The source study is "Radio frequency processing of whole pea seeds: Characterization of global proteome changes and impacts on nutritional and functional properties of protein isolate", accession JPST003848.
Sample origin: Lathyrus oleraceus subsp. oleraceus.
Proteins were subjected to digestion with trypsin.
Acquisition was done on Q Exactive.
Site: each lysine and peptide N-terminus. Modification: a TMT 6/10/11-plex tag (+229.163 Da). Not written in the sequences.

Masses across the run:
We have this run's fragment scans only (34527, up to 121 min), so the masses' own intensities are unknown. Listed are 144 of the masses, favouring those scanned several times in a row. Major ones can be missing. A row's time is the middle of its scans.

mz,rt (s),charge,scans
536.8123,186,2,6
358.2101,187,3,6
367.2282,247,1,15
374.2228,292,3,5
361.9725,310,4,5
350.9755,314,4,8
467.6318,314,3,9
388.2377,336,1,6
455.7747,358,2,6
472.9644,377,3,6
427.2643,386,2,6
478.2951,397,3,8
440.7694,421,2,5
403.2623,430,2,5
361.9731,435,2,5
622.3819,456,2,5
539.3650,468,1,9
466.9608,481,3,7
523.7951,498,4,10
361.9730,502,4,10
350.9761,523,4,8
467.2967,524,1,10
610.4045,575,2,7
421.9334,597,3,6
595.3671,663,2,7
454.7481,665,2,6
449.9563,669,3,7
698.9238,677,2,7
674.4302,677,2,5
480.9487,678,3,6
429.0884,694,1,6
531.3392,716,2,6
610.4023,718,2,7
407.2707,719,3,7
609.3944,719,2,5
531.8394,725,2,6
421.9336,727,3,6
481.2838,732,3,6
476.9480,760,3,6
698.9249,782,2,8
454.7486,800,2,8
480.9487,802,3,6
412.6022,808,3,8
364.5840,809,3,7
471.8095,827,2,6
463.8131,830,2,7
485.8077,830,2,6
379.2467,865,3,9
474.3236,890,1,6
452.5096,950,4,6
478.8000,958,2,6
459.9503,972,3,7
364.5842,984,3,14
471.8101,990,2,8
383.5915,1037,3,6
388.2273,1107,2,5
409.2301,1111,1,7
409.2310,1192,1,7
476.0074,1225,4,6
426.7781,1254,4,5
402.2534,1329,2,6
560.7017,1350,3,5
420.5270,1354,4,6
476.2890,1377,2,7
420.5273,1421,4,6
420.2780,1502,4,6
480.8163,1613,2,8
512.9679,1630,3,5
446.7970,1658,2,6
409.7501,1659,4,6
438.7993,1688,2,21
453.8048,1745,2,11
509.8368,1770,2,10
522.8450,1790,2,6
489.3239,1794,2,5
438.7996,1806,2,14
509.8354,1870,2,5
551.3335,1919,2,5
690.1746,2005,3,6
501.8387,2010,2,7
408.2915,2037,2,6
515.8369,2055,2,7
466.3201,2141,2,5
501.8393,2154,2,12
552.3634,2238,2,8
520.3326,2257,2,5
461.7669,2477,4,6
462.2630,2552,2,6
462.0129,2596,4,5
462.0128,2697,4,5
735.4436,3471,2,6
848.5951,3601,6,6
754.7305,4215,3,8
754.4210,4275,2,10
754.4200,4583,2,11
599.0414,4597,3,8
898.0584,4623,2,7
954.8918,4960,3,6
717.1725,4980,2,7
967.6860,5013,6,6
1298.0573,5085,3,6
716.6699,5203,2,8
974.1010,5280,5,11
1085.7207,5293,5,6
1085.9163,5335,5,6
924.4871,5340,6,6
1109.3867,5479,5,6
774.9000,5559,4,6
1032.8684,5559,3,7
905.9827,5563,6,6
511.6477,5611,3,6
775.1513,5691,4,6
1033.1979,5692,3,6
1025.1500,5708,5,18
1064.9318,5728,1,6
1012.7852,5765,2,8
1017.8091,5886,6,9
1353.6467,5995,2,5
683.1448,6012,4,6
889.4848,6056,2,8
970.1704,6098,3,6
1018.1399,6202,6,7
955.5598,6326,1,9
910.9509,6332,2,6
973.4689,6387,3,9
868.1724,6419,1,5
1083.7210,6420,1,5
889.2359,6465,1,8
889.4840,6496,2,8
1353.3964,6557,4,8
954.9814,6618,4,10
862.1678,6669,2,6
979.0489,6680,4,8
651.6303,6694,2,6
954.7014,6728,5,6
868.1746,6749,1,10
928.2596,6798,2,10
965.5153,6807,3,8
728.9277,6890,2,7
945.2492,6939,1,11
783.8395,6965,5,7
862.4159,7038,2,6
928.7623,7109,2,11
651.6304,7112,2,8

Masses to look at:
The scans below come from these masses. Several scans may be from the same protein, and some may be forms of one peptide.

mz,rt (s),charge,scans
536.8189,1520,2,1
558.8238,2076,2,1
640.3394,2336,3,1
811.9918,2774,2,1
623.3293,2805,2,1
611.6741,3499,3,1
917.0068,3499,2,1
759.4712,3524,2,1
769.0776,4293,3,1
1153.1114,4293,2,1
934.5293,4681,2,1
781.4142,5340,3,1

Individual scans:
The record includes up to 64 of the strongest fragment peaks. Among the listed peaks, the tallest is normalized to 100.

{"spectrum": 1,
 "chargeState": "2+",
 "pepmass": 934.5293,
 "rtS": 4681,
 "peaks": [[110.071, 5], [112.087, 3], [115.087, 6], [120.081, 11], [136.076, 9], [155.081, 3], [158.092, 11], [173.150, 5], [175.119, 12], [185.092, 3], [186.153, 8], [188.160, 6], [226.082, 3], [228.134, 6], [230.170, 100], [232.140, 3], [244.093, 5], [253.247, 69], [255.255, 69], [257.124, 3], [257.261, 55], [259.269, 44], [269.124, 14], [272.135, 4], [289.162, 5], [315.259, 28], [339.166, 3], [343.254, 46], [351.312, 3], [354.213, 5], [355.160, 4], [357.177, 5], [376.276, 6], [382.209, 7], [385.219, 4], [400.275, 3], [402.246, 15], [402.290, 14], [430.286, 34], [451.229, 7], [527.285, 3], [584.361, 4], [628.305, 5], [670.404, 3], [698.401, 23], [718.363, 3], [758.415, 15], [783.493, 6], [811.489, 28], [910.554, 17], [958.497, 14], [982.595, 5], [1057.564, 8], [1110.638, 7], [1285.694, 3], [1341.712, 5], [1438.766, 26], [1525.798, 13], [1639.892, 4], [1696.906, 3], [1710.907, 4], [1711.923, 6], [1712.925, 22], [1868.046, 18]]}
Peptide candidates:
1. LSPGNLVAELNEIGGR	confident, 99%
From: argininosuccinate synthase (KIW84_054050, A0A9D4WWL8)
Marked peaks: 175.119 (y1) | 232.140 (y2) | 289.162 (y3) | 402.246 (y4) | 758.415 (y7) | 958.497 (y9) | 1057.564 (y10) | 1341.712 (y13) | 1438.766 (y14) | 1525.798 (y15) | 343.254 (b1) | 430.286 (b2) | 584.361 (b4) | 698.401 (b5) | 811.489 (b6) | 910.554 (b7) | 1110.638 (b9) | 158.092 (y1-NH3) | 272.135 (y3-NH3) | 385.219 (y4-NH3) | 628.305 (y6-NH3) | 315.259 (a1) | 402.290 (a2) | 670.404 (a5) | 783.493 (a6) | 1868.046 (precursor) | 228.134 (int IGG) | 269.124 (int PGN) | 339.166 (int ELN-H2O) | 357.177 (int ELN) | 382.209 (int PGNL) | 112.087 (imm R-NH3) | 230.170 (cleaved tag)

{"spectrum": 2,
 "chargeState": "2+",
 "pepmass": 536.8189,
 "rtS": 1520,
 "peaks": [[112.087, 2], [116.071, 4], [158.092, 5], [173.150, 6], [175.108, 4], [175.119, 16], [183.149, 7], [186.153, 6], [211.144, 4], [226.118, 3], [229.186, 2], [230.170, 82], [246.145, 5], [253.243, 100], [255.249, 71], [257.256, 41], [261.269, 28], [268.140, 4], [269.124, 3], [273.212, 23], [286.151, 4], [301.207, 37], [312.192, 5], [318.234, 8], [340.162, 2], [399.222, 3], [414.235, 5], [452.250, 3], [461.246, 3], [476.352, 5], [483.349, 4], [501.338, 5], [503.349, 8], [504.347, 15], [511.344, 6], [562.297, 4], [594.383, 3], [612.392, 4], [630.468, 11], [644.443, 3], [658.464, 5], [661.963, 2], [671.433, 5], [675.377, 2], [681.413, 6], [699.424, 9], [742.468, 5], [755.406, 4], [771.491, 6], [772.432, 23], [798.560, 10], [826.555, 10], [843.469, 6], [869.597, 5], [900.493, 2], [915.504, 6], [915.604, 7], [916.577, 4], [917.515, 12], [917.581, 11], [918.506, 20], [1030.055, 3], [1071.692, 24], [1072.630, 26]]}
Peptide candidates:
1. APLTSAQR	confident, 99%
From: Ribonuclease (KIW84_051821, A0A9D4WM19)
Marked peaks: 175.119 (y1) | 461.246 (y4) | 562.297 (y5) | 675.377 (y6) | 772.432 (y7) | 301.207 (b1) | 511.344 (b3) | 612.392 (b4) | 699.424 (b5) | 158.092 (y1-NH3) | 286.151 (y2-NH3) | 755.406 (y7-NH3) | 594.383 (b4-H2O) | 681.413 (b5-H2O) | 273.212 (a1) | 483.349 (a3) | 671.433 (a5) | 1072.630 (precursor) | 312.192 (int PLT) | 399.222 (int PLTS) | 112.087 (imm R-NH3) | 230.170 (cleaved tag)

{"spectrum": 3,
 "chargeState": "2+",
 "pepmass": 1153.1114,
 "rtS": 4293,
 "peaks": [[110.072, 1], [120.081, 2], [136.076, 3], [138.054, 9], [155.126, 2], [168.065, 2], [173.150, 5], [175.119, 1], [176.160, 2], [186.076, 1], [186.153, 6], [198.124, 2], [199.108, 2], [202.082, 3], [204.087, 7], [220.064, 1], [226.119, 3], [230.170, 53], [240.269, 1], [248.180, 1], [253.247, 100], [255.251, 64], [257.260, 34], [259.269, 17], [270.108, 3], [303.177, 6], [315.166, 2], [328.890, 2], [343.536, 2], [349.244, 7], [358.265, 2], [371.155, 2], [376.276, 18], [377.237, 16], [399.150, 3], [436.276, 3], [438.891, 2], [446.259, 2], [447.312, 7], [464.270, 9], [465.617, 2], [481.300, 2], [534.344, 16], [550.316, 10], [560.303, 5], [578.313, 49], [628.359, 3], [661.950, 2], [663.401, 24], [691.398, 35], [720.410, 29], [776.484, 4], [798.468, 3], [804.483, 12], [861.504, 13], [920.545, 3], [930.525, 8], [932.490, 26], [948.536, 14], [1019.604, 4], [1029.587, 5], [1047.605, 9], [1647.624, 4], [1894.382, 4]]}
Peptide candidates:
1. FSNLIGSVYYPDGESAK	confident, 99%
From: Ribonuclease (KIW84_051821, A0A9D4WM19)
Marked peaks: 376.276 (y1) | 447.312 (y2) | 534.344 (y3) | 720.410 (y5) | 932.490 (y7) | 377.237 (b1) | 464.270 (b2) | 578.313 (b3) | 691.398 (b4) | 804.483 (b5) | 861.504 (b6) | 948.536 (b7) | 1047.605 (b8) | 358.265 (y1-H2O) | 446.259 (b2-H2O) | 560.303 (b3-H2O) | 930.525 (b7-H2O) | 1029.587 (b8-H2O) | 349.244 (a1) | 436.276 (a2) | 550.316 (a3) | 663.401 (a4) | 776.484 (a5) | 920.545 (a7) | 1019.604 (a8) | 202.082 (int SN) | 270.108 (int PDG) | 315.166 (int SNL) | 399.150 (int PDGE) | 120.081 (imm F) | 136.076 (imm Y) | 230.170 (cleaved tag)

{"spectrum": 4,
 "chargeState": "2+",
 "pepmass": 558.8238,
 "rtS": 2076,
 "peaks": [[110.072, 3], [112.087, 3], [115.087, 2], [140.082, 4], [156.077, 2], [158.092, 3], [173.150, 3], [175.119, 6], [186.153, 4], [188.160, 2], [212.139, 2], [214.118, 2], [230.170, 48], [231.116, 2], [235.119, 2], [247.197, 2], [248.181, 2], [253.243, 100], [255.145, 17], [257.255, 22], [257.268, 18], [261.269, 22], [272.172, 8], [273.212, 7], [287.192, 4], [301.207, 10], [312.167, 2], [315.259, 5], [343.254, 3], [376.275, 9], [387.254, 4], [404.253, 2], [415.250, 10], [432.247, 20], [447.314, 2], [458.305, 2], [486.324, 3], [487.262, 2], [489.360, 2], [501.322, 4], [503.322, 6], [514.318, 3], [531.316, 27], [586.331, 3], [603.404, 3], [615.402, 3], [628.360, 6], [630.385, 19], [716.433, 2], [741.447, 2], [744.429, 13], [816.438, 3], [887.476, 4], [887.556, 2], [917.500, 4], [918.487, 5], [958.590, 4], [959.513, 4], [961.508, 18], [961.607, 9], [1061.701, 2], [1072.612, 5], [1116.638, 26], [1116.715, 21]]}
Peptide candidates:
1. AMVVNTPR	confident, 99%
From: Ribonuclease (KIW84_051821, A0A9D4WM19)
Marked peaks: 175.119 (y1) | 272.172 (y2) | 487.262 (y4) | 586.331 (y5) | 816.438 (y7) | 301.207 (b1) | 432.247 (b2) | 531.316 (b3) | 630.385 (b4) | 744.429 (b5) | 158.092 (y1-NH3) | 255.145 (y2-NH3) | 273.212 (a1) | 404.253 (a2) | 503.322 (a3) | 716.433 (a5) | 1116.638 (precursor) | 112.087 (imm R-NH3) | 230.170 (cleaved tag)

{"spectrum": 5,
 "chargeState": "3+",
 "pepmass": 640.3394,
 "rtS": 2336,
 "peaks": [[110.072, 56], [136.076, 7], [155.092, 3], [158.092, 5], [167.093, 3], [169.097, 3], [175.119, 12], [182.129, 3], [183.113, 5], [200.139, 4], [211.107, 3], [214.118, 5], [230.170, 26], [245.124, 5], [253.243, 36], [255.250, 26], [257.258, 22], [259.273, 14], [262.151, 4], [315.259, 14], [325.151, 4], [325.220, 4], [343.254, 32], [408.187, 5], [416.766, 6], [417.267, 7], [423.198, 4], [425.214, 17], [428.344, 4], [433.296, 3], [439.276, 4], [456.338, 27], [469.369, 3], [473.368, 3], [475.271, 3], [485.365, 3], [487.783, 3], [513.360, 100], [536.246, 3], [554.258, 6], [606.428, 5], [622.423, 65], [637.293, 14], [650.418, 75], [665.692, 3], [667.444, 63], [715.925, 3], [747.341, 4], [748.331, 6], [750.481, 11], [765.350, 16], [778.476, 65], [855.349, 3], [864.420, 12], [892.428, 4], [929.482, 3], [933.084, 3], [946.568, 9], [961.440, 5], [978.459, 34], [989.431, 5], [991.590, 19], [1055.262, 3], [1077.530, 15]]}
Peptide candidates:
1. LIGHQVNVQM[+15.9949]EYSR	confident, 99%
From: Ribonuclease (KIW84_051821, A0A9D4WM19)
Marked peaks: 175.119 (y1) | 262.151 (y2) | 425.214 (y3) | 554.258 (y4) | 343.254 (b1) | 456.338 (b2) | 513.360 (b3) | 650.418 (b4) | 778.476 (b5) | 439.276 (b6++) | 991.590 (b7) | 158.092 (y1-NH3) | 245.124 (y2-NH3) | 408.187 (y3-NH3) | 536.246 (y4-H2O) | 637.293 (y5-CH4SO) | 765.350 (y6-CH4SO) | 864.420 (y7-CH4SO) | 978.459 (y8-CH4SO) | 1077.530 (y9-CH4SO) | 487.783 (b7-NH3++) | 315.259 (a1) | 428.344 (a2) | 485.365 (a3) | 622.423 (a4) | 750.481 (a5) | 214.118 (int VN) | 110.072 (imm H) | 136.076 (imm Y) | 230.170 (cleaved tag)

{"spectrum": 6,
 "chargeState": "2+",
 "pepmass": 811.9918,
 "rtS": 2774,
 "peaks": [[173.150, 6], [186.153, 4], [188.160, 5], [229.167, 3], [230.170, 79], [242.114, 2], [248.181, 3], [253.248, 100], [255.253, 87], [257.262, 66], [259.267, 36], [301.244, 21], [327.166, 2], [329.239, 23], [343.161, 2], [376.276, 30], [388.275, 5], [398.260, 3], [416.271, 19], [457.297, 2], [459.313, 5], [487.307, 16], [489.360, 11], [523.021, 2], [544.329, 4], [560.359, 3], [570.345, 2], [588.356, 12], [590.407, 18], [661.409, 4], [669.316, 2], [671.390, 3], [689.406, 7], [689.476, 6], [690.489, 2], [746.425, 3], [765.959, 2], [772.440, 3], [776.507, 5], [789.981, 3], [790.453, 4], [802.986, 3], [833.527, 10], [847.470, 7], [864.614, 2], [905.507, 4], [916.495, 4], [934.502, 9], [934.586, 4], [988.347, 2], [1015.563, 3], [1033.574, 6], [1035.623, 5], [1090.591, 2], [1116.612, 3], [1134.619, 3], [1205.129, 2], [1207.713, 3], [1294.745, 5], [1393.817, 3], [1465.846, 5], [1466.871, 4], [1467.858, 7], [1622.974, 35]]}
Peptide candidates:
1. VSATTTGSVTLK	confident, 99%
From: argininosuccinate synthase (KIW84_054050, A0A9D4WWL8)
Marked peaks: 376.276 (y1) | 489.360 (y2) | 590.407 (y3) | 689.476 (y4) | 776.507 (y5) | 833.527 (y6) | 934.586 (y7) | 1035.623 (y8) | 1207.713 (y10) | 1294.745 (y11) | 329.239 (b1) | 416.271 (b2) | 487.307 (b3) | 588.356 (b4) | 689.406 (b5) | 790.453 (b6) | 847.470 (b7) | 934.502 (b8) | 1033.574 (b9) | 1134.619 (b10) | 398.260 (b2-H2O) | 570.345 (b4-H2O) | 671.390 (b5-H2O) | 772.440 (b6-H2O) | 916.495 (b8-H2O) | 1015.563 (b9-H2O) | 1116.612 (b10-H2O) | 301.244 (a1) | 388.275 (a2) | 459.313 (a3) | 560.359 (a4) | 661.409 (a5) | 802.986 (precursor-H2O++) | 1622.974 (precursor) | 230.170 (cleaved tag)

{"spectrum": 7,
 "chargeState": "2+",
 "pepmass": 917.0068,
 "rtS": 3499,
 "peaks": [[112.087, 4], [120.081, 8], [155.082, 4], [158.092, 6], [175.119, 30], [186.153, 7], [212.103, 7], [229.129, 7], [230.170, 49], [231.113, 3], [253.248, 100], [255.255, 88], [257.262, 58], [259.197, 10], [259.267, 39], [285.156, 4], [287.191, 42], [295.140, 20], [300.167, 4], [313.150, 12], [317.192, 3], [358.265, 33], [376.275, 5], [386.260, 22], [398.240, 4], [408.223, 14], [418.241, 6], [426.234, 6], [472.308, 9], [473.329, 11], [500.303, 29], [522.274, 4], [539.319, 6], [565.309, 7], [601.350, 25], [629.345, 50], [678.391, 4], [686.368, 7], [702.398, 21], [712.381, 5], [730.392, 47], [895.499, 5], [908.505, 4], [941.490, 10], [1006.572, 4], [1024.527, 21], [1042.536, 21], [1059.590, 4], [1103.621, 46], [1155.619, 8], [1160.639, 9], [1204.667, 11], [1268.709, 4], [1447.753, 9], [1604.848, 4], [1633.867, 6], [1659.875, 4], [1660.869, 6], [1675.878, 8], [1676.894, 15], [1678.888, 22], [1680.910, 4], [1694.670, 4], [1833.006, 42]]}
Peptide candidates:
1. GVNETPGGTILFTAAR	confident, 99%
From: argininosuccinate synthase (KIW84_054050, A0A9D4WWL8)
Marked peaks: 175.119 (y1) | 317.192 (y3) | 418.241 (y4) | 565.309 (y5) | 678.391 (y6) | 1006.572 (y10) | 1103.621 (y11) | 1204.667 (y12) | 1447.753 (y14) | 287.191 (b1) | 386.260 (b2) | 500.303 (b3) | 629.345 (b4) | 730.392 (b5) | 941.490 (b8) | 1042.536 (b9) | 1155.619 (b10) | 1268.709 (b11) | 158.092 (y1-NH3) | 229.129 (y2-NH3) | 300.167 (y3-NH3) | 712.381 (b5-H2O) | 1024.527 (b9-H2O) | 259.197 (a1) | 358.265 (a2) | 472.308 (a3) | 601.350 (a4) | 702.398 (a5) | 1833.006 (precursor) | 155.082 (int PG) | 212.103 (int PGG) | 313.150 (int TPGG) | 426.234 (int PGGTI) | 539.319 (int PGGTIL) | 112.087 (imm R-NH3) | 120.081 (imm F) | 230.170 (cleaved tag)

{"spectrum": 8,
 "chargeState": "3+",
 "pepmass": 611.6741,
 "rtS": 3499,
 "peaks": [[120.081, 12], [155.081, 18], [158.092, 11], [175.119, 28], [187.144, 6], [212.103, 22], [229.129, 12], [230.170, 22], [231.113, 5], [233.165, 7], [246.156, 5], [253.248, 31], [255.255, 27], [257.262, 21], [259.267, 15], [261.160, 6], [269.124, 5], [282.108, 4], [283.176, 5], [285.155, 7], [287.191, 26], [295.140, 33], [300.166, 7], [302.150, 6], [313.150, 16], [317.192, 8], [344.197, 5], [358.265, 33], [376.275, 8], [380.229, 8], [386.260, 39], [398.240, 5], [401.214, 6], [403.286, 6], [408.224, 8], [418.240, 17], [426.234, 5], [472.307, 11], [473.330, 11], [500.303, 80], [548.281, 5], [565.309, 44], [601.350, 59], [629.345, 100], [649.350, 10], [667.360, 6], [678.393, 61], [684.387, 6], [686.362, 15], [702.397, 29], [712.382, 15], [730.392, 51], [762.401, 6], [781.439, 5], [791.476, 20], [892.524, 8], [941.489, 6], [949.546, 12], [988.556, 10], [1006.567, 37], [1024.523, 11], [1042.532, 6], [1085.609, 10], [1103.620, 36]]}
Same neutral mass as scan 7, at another charge and at about the same time. The peaks in common include that scan's b9, y1, y3, y4, y5, y6, y10 and y11.
Peptide candidates:
1. GVNETPGGTILFTAAR	confident, 99%
From: argininosuccinate synthase (KIW84_054050, A0A9D4WWL8)
Marked peaks: 175.119 (y1) | 246.156 (y2) | 317.192 (y3) | 418.240 (y4) | 565.309 (y5) | 678.393 (y6) | 791.476 (y7) | 892.524 (y8) | 949.546 (y9) | 1006.567 (y10) | 1103.620 (y11) | 667.360 (y13++) | 287.191 (b1) | 386.260 (b2) | 500.303 (b3) | 629.345 (b4) | 730.392 (b5) | 941.489 (b8) | 1042.532 (b9) | 158.092 (y1-NH3) | 229.129 (y2-NH3) | 300.166 (y3-NH3) | 401.214 (y4-NH3) | 548.281 (y5-NH3) | 988.556 (y10-H2O) | 1085.609 (y11-H2O) | 712.382 (b5-H2O) | 1024.523 (b9-H2O) | 358.265 (a2) | 472.307 (a3) | 601.350 (a4) | 702.397 (a5) | 155.081 (int PG) | 212.103 (int PGG) | 233.165 (int LF-CO) | 261.160 (int LF) | 313.150 (int TPGG) | 426.234 (int PGGTI) | 120.081 (imm F) | 230.170 (cleaved tag)

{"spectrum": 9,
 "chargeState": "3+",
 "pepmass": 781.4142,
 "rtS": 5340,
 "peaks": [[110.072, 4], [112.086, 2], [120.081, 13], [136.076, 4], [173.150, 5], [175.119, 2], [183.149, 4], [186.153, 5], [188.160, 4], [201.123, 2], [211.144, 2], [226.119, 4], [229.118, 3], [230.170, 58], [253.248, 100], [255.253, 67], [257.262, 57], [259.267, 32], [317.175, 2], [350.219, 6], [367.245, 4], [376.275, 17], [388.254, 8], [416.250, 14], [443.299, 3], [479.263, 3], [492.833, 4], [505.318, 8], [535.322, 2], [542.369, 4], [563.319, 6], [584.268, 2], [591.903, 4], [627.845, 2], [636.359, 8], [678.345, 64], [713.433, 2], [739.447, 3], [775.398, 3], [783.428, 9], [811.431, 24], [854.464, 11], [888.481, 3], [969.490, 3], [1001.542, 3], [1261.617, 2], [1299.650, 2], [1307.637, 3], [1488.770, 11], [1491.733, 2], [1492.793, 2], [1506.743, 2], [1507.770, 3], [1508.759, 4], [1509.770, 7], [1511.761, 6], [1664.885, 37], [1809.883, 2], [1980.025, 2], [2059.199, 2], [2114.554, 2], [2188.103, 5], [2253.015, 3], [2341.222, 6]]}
Peptide candidates:
1. WFDPLRESLDAFMEK	confident, 99%
From: argininosuccinate synthase (KIW84_054050, A0A9D4WWL8)
Marked peaks: 376.275 (y1) | 505.318 (y2) | 636.359 (y3) | 783.428 (y4) | 854.464 (y5) | 969.490 (y6) | 1664.885 (y12) | 416.250 (b1) | 563.319 (b2) | 678.345 (b3) | 775.398 (b4) | 888.481 (b5) | 1488.770 (b10) | 388.254 (a1) | 535.322 (a2) | 367.245 (int PLR) | 112.086 (imm R-NH3) | 120.081 (imm F) | 230.170 (cleaved tag)

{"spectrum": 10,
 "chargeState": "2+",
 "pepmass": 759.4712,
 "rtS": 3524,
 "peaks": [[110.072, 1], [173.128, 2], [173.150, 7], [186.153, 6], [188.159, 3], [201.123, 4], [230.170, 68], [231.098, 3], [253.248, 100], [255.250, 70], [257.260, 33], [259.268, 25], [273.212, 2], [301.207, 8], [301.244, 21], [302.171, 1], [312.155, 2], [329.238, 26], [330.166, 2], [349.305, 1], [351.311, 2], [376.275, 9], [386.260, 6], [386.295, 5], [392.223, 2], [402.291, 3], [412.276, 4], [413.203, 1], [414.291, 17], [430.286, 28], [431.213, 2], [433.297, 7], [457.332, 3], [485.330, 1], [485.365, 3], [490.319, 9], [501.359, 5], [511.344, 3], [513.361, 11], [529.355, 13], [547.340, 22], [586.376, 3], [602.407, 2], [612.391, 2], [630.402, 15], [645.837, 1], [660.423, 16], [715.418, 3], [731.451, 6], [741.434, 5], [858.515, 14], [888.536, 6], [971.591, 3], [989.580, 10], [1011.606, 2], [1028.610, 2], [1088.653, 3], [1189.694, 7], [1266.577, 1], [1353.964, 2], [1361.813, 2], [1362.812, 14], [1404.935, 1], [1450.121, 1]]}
Peptide candidates:
1. VTVTEVLGGGK	confident, 99%
From: Ribonuclease (KIW84_051821, A0A9D4WM19)
Marked peaks: 376.275 (y1) | 433.297 (y2) | 490.319 (y3) | 547.340 (y4) | 660.423 (y5) | 888.536 (y7) | 989.580 (y8) | 1088.653 (y9) | 1189.694 (y10) | 329.238 (b1) | 430.286 (b2) | 529.355 (b3) | 630.402 (b4) | 858.515 (b6) | 971.591 (b7) | 1028.610 (b8) | 412.276 (b2-H2O) | 511.344 (b3-H2O) | 612.391 (b4-H2O) | 741.434 (b5-H2O) | 301.244 (a1) | 402.291 (a2) | 501.359 (a3) | 602.407 (a4) | 302.171 (int TVT) | 312.155 (int VTE-H2O) | 330.166 (int VTE) | 431.213 (int TVTE) | 230.170 (cleaved tag)

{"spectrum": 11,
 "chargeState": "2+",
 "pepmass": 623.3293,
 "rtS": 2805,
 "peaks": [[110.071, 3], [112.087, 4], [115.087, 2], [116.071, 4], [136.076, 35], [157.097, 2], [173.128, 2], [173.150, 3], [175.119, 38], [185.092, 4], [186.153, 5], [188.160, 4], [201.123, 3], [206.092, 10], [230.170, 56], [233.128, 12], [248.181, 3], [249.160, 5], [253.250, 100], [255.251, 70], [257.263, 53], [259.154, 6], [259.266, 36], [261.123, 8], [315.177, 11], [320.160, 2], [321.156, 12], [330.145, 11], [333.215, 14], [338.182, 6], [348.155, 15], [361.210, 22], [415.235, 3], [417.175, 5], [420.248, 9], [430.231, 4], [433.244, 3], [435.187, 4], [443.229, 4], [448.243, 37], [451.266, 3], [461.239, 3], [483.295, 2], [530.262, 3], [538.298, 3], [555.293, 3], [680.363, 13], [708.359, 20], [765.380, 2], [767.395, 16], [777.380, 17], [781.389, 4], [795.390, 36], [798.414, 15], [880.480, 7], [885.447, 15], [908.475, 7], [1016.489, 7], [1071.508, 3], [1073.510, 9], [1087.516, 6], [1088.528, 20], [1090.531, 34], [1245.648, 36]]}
Peptide candidates:
1. MSPYSLYR	confident, 99%
From: argininosuccinate synthase (KIW84_054050, A0A9D4WWL8)
Marked peaks: 175.119 (y1) | 338.182 (y2) | 451.266 (y3) | 538.298 (y4) | 798.414 (y6) | 885.447 (y7) | 443.229 (y7++) | 361.210 (b1) | 448.243 (b2) | 708.359 (b4) | 795.390 (b5) | 908.475 (b6) | 321.156 (y2-NH3) | 781.389 (y6-NH3) | 430.231 (b2-H2O) | 777.380 (b5-H2O) | 333.215 (a1) | 420.248 (a2) | 680.363 (a4) | 767.395 (a5) | 880.480 (a6) | 1245.648 (precursor) | 330.145 (int SPY-H2O) | 348.155 (int SPY) | 435.187 (int SPYS) | 461.239 (int PYSL) | 112.087 (imm R-NH3) | 136.076 (imm Y) | 230.170 (cleaved tag)

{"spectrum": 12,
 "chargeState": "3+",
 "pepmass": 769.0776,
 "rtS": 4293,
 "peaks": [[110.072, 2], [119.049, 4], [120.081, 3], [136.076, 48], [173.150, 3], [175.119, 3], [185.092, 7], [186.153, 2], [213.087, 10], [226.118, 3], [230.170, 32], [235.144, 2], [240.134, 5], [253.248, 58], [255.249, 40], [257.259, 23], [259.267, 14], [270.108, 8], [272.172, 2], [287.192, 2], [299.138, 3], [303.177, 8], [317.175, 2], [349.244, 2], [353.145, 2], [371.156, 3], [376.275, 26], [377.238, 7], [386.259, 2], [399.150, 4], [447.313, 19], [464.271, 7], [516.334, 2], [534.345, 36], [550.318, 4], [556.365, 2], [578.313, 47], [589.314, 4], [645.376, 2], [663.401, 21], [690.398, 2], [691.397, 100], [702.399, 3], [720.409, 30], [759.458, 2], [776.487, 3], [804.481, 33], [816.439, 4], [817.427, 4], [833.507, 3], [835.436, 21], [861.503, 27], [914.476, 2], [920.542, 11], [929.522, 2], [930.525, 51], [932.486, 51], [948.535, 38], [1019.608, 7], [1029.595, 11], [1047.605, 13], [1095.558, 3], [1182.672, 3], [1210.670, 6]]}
Same neutral mass as scan 3, in a different charge state and at about the same time. Shared peaks include scan 3's b6, b7, b8, y1, y2, y3, y5 and y7.
Peptide candidates:
1. FSNLIGSVYYPDGESAK	confident, 99%
From: Ribonuclease (KIW84_051821, A0A9D4WM19)
Marked peaks: 376.275 (y1) | 447.313 (y2) | 534.345 (y3) | 720.409 (y5) | 835.436 (y6) | 932.486 (y7) | 1095.558 (y8) | 377.238 (b1) | 464.271 (b2) | 578.313 (b3) | 691.397 (b4) | 804.481 (b5) | 861.503 (b6) | 948.535 (b7) | 1047.605 (b8) | 1210.670 (b9) | 516.334 (y3-H2O) | 645.376 (y4-H2O) | 702.399 (y5-H2O) | 817.427 (y6-H2O) | 914.476 (y7-H2O) | 930.525 (b7-H2O) | 1029.595 (b8-H2O) | 349.244 (a1) | 550.318 (a3) | 663.401 (a4) | 776.487 (a5) | 833.507 (a6) | 920.542 (a7) | 1019.608 (a8) | 1182.672 (a9) | 185.092 (int PD-CO) | 213.087 (int PD) | 270.108 (int PDG) | 399.150 (int PDGE) | 120.081 (imm F) | 136.076 (imm Y) | 230.170 (cleaved tag)

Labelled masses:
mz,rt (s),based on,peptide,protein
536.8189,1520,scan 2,APLTSAQR,Ribonuclease (A0A9D4WM19)
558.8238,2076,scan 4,AMVVNTPR,Ribonuclease (A0A9D4WM19)
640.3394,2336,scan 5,LIGHQVNVQM[+15.9949]EYSR,Ribonuclease (A0A9D4WM19)
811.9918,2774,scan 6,VSATTTGSVTLK,argininosuccinate synthase (A0A9D4WWL8)
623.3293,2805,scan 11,MSPYSLYR,argininosuccinate synthase (A0A9D4WWL8)
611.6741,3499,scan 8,GVNETPGGTILFTAAR,argininosuccinate synthase (A0A9D4WWL8)
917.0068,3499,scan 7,GVNETPGGTILFTAAR,argininosuccinate synthase (A0A9D4WWL8)
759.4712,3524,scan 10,VTVTEVLGGGK,Ribonuclease (A0A9D4WM19)
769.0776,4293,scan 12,FSNLIGSVYYPDGESAK,Ribonuclease (A0A9D4WM19)
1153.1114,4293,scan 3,FSNLIGSVYYPDGESAK,Ribonuclease (A0A9D4WM19)
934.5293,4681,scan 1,LSPGNLVAELNEIGGR,argininosuccinate synthase (A0A9D4WWL8)
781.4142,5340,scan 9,WFDPLRESLDAFMEK,argininosuccinate synthase (A0A9D4WWL8)

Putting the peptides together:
- Scans 1, 6, 7, 8, 9 and 11: 5 peptides of argininosuccinate synthase (KIW84_054050, A0A9D4WWL8). These scans cover residues 316-331, 351-366, 397-423 and 435-442 of its 480 residues.
- Scans 2, 3, 4, 5, 10 and 12: 5 peptides of Ribonuclease (KIW84_051821, A0A9D4WM19). These scans cover residues 254-261, 303-319, 447-460, 737-747 and 800-807 of its 989 residues.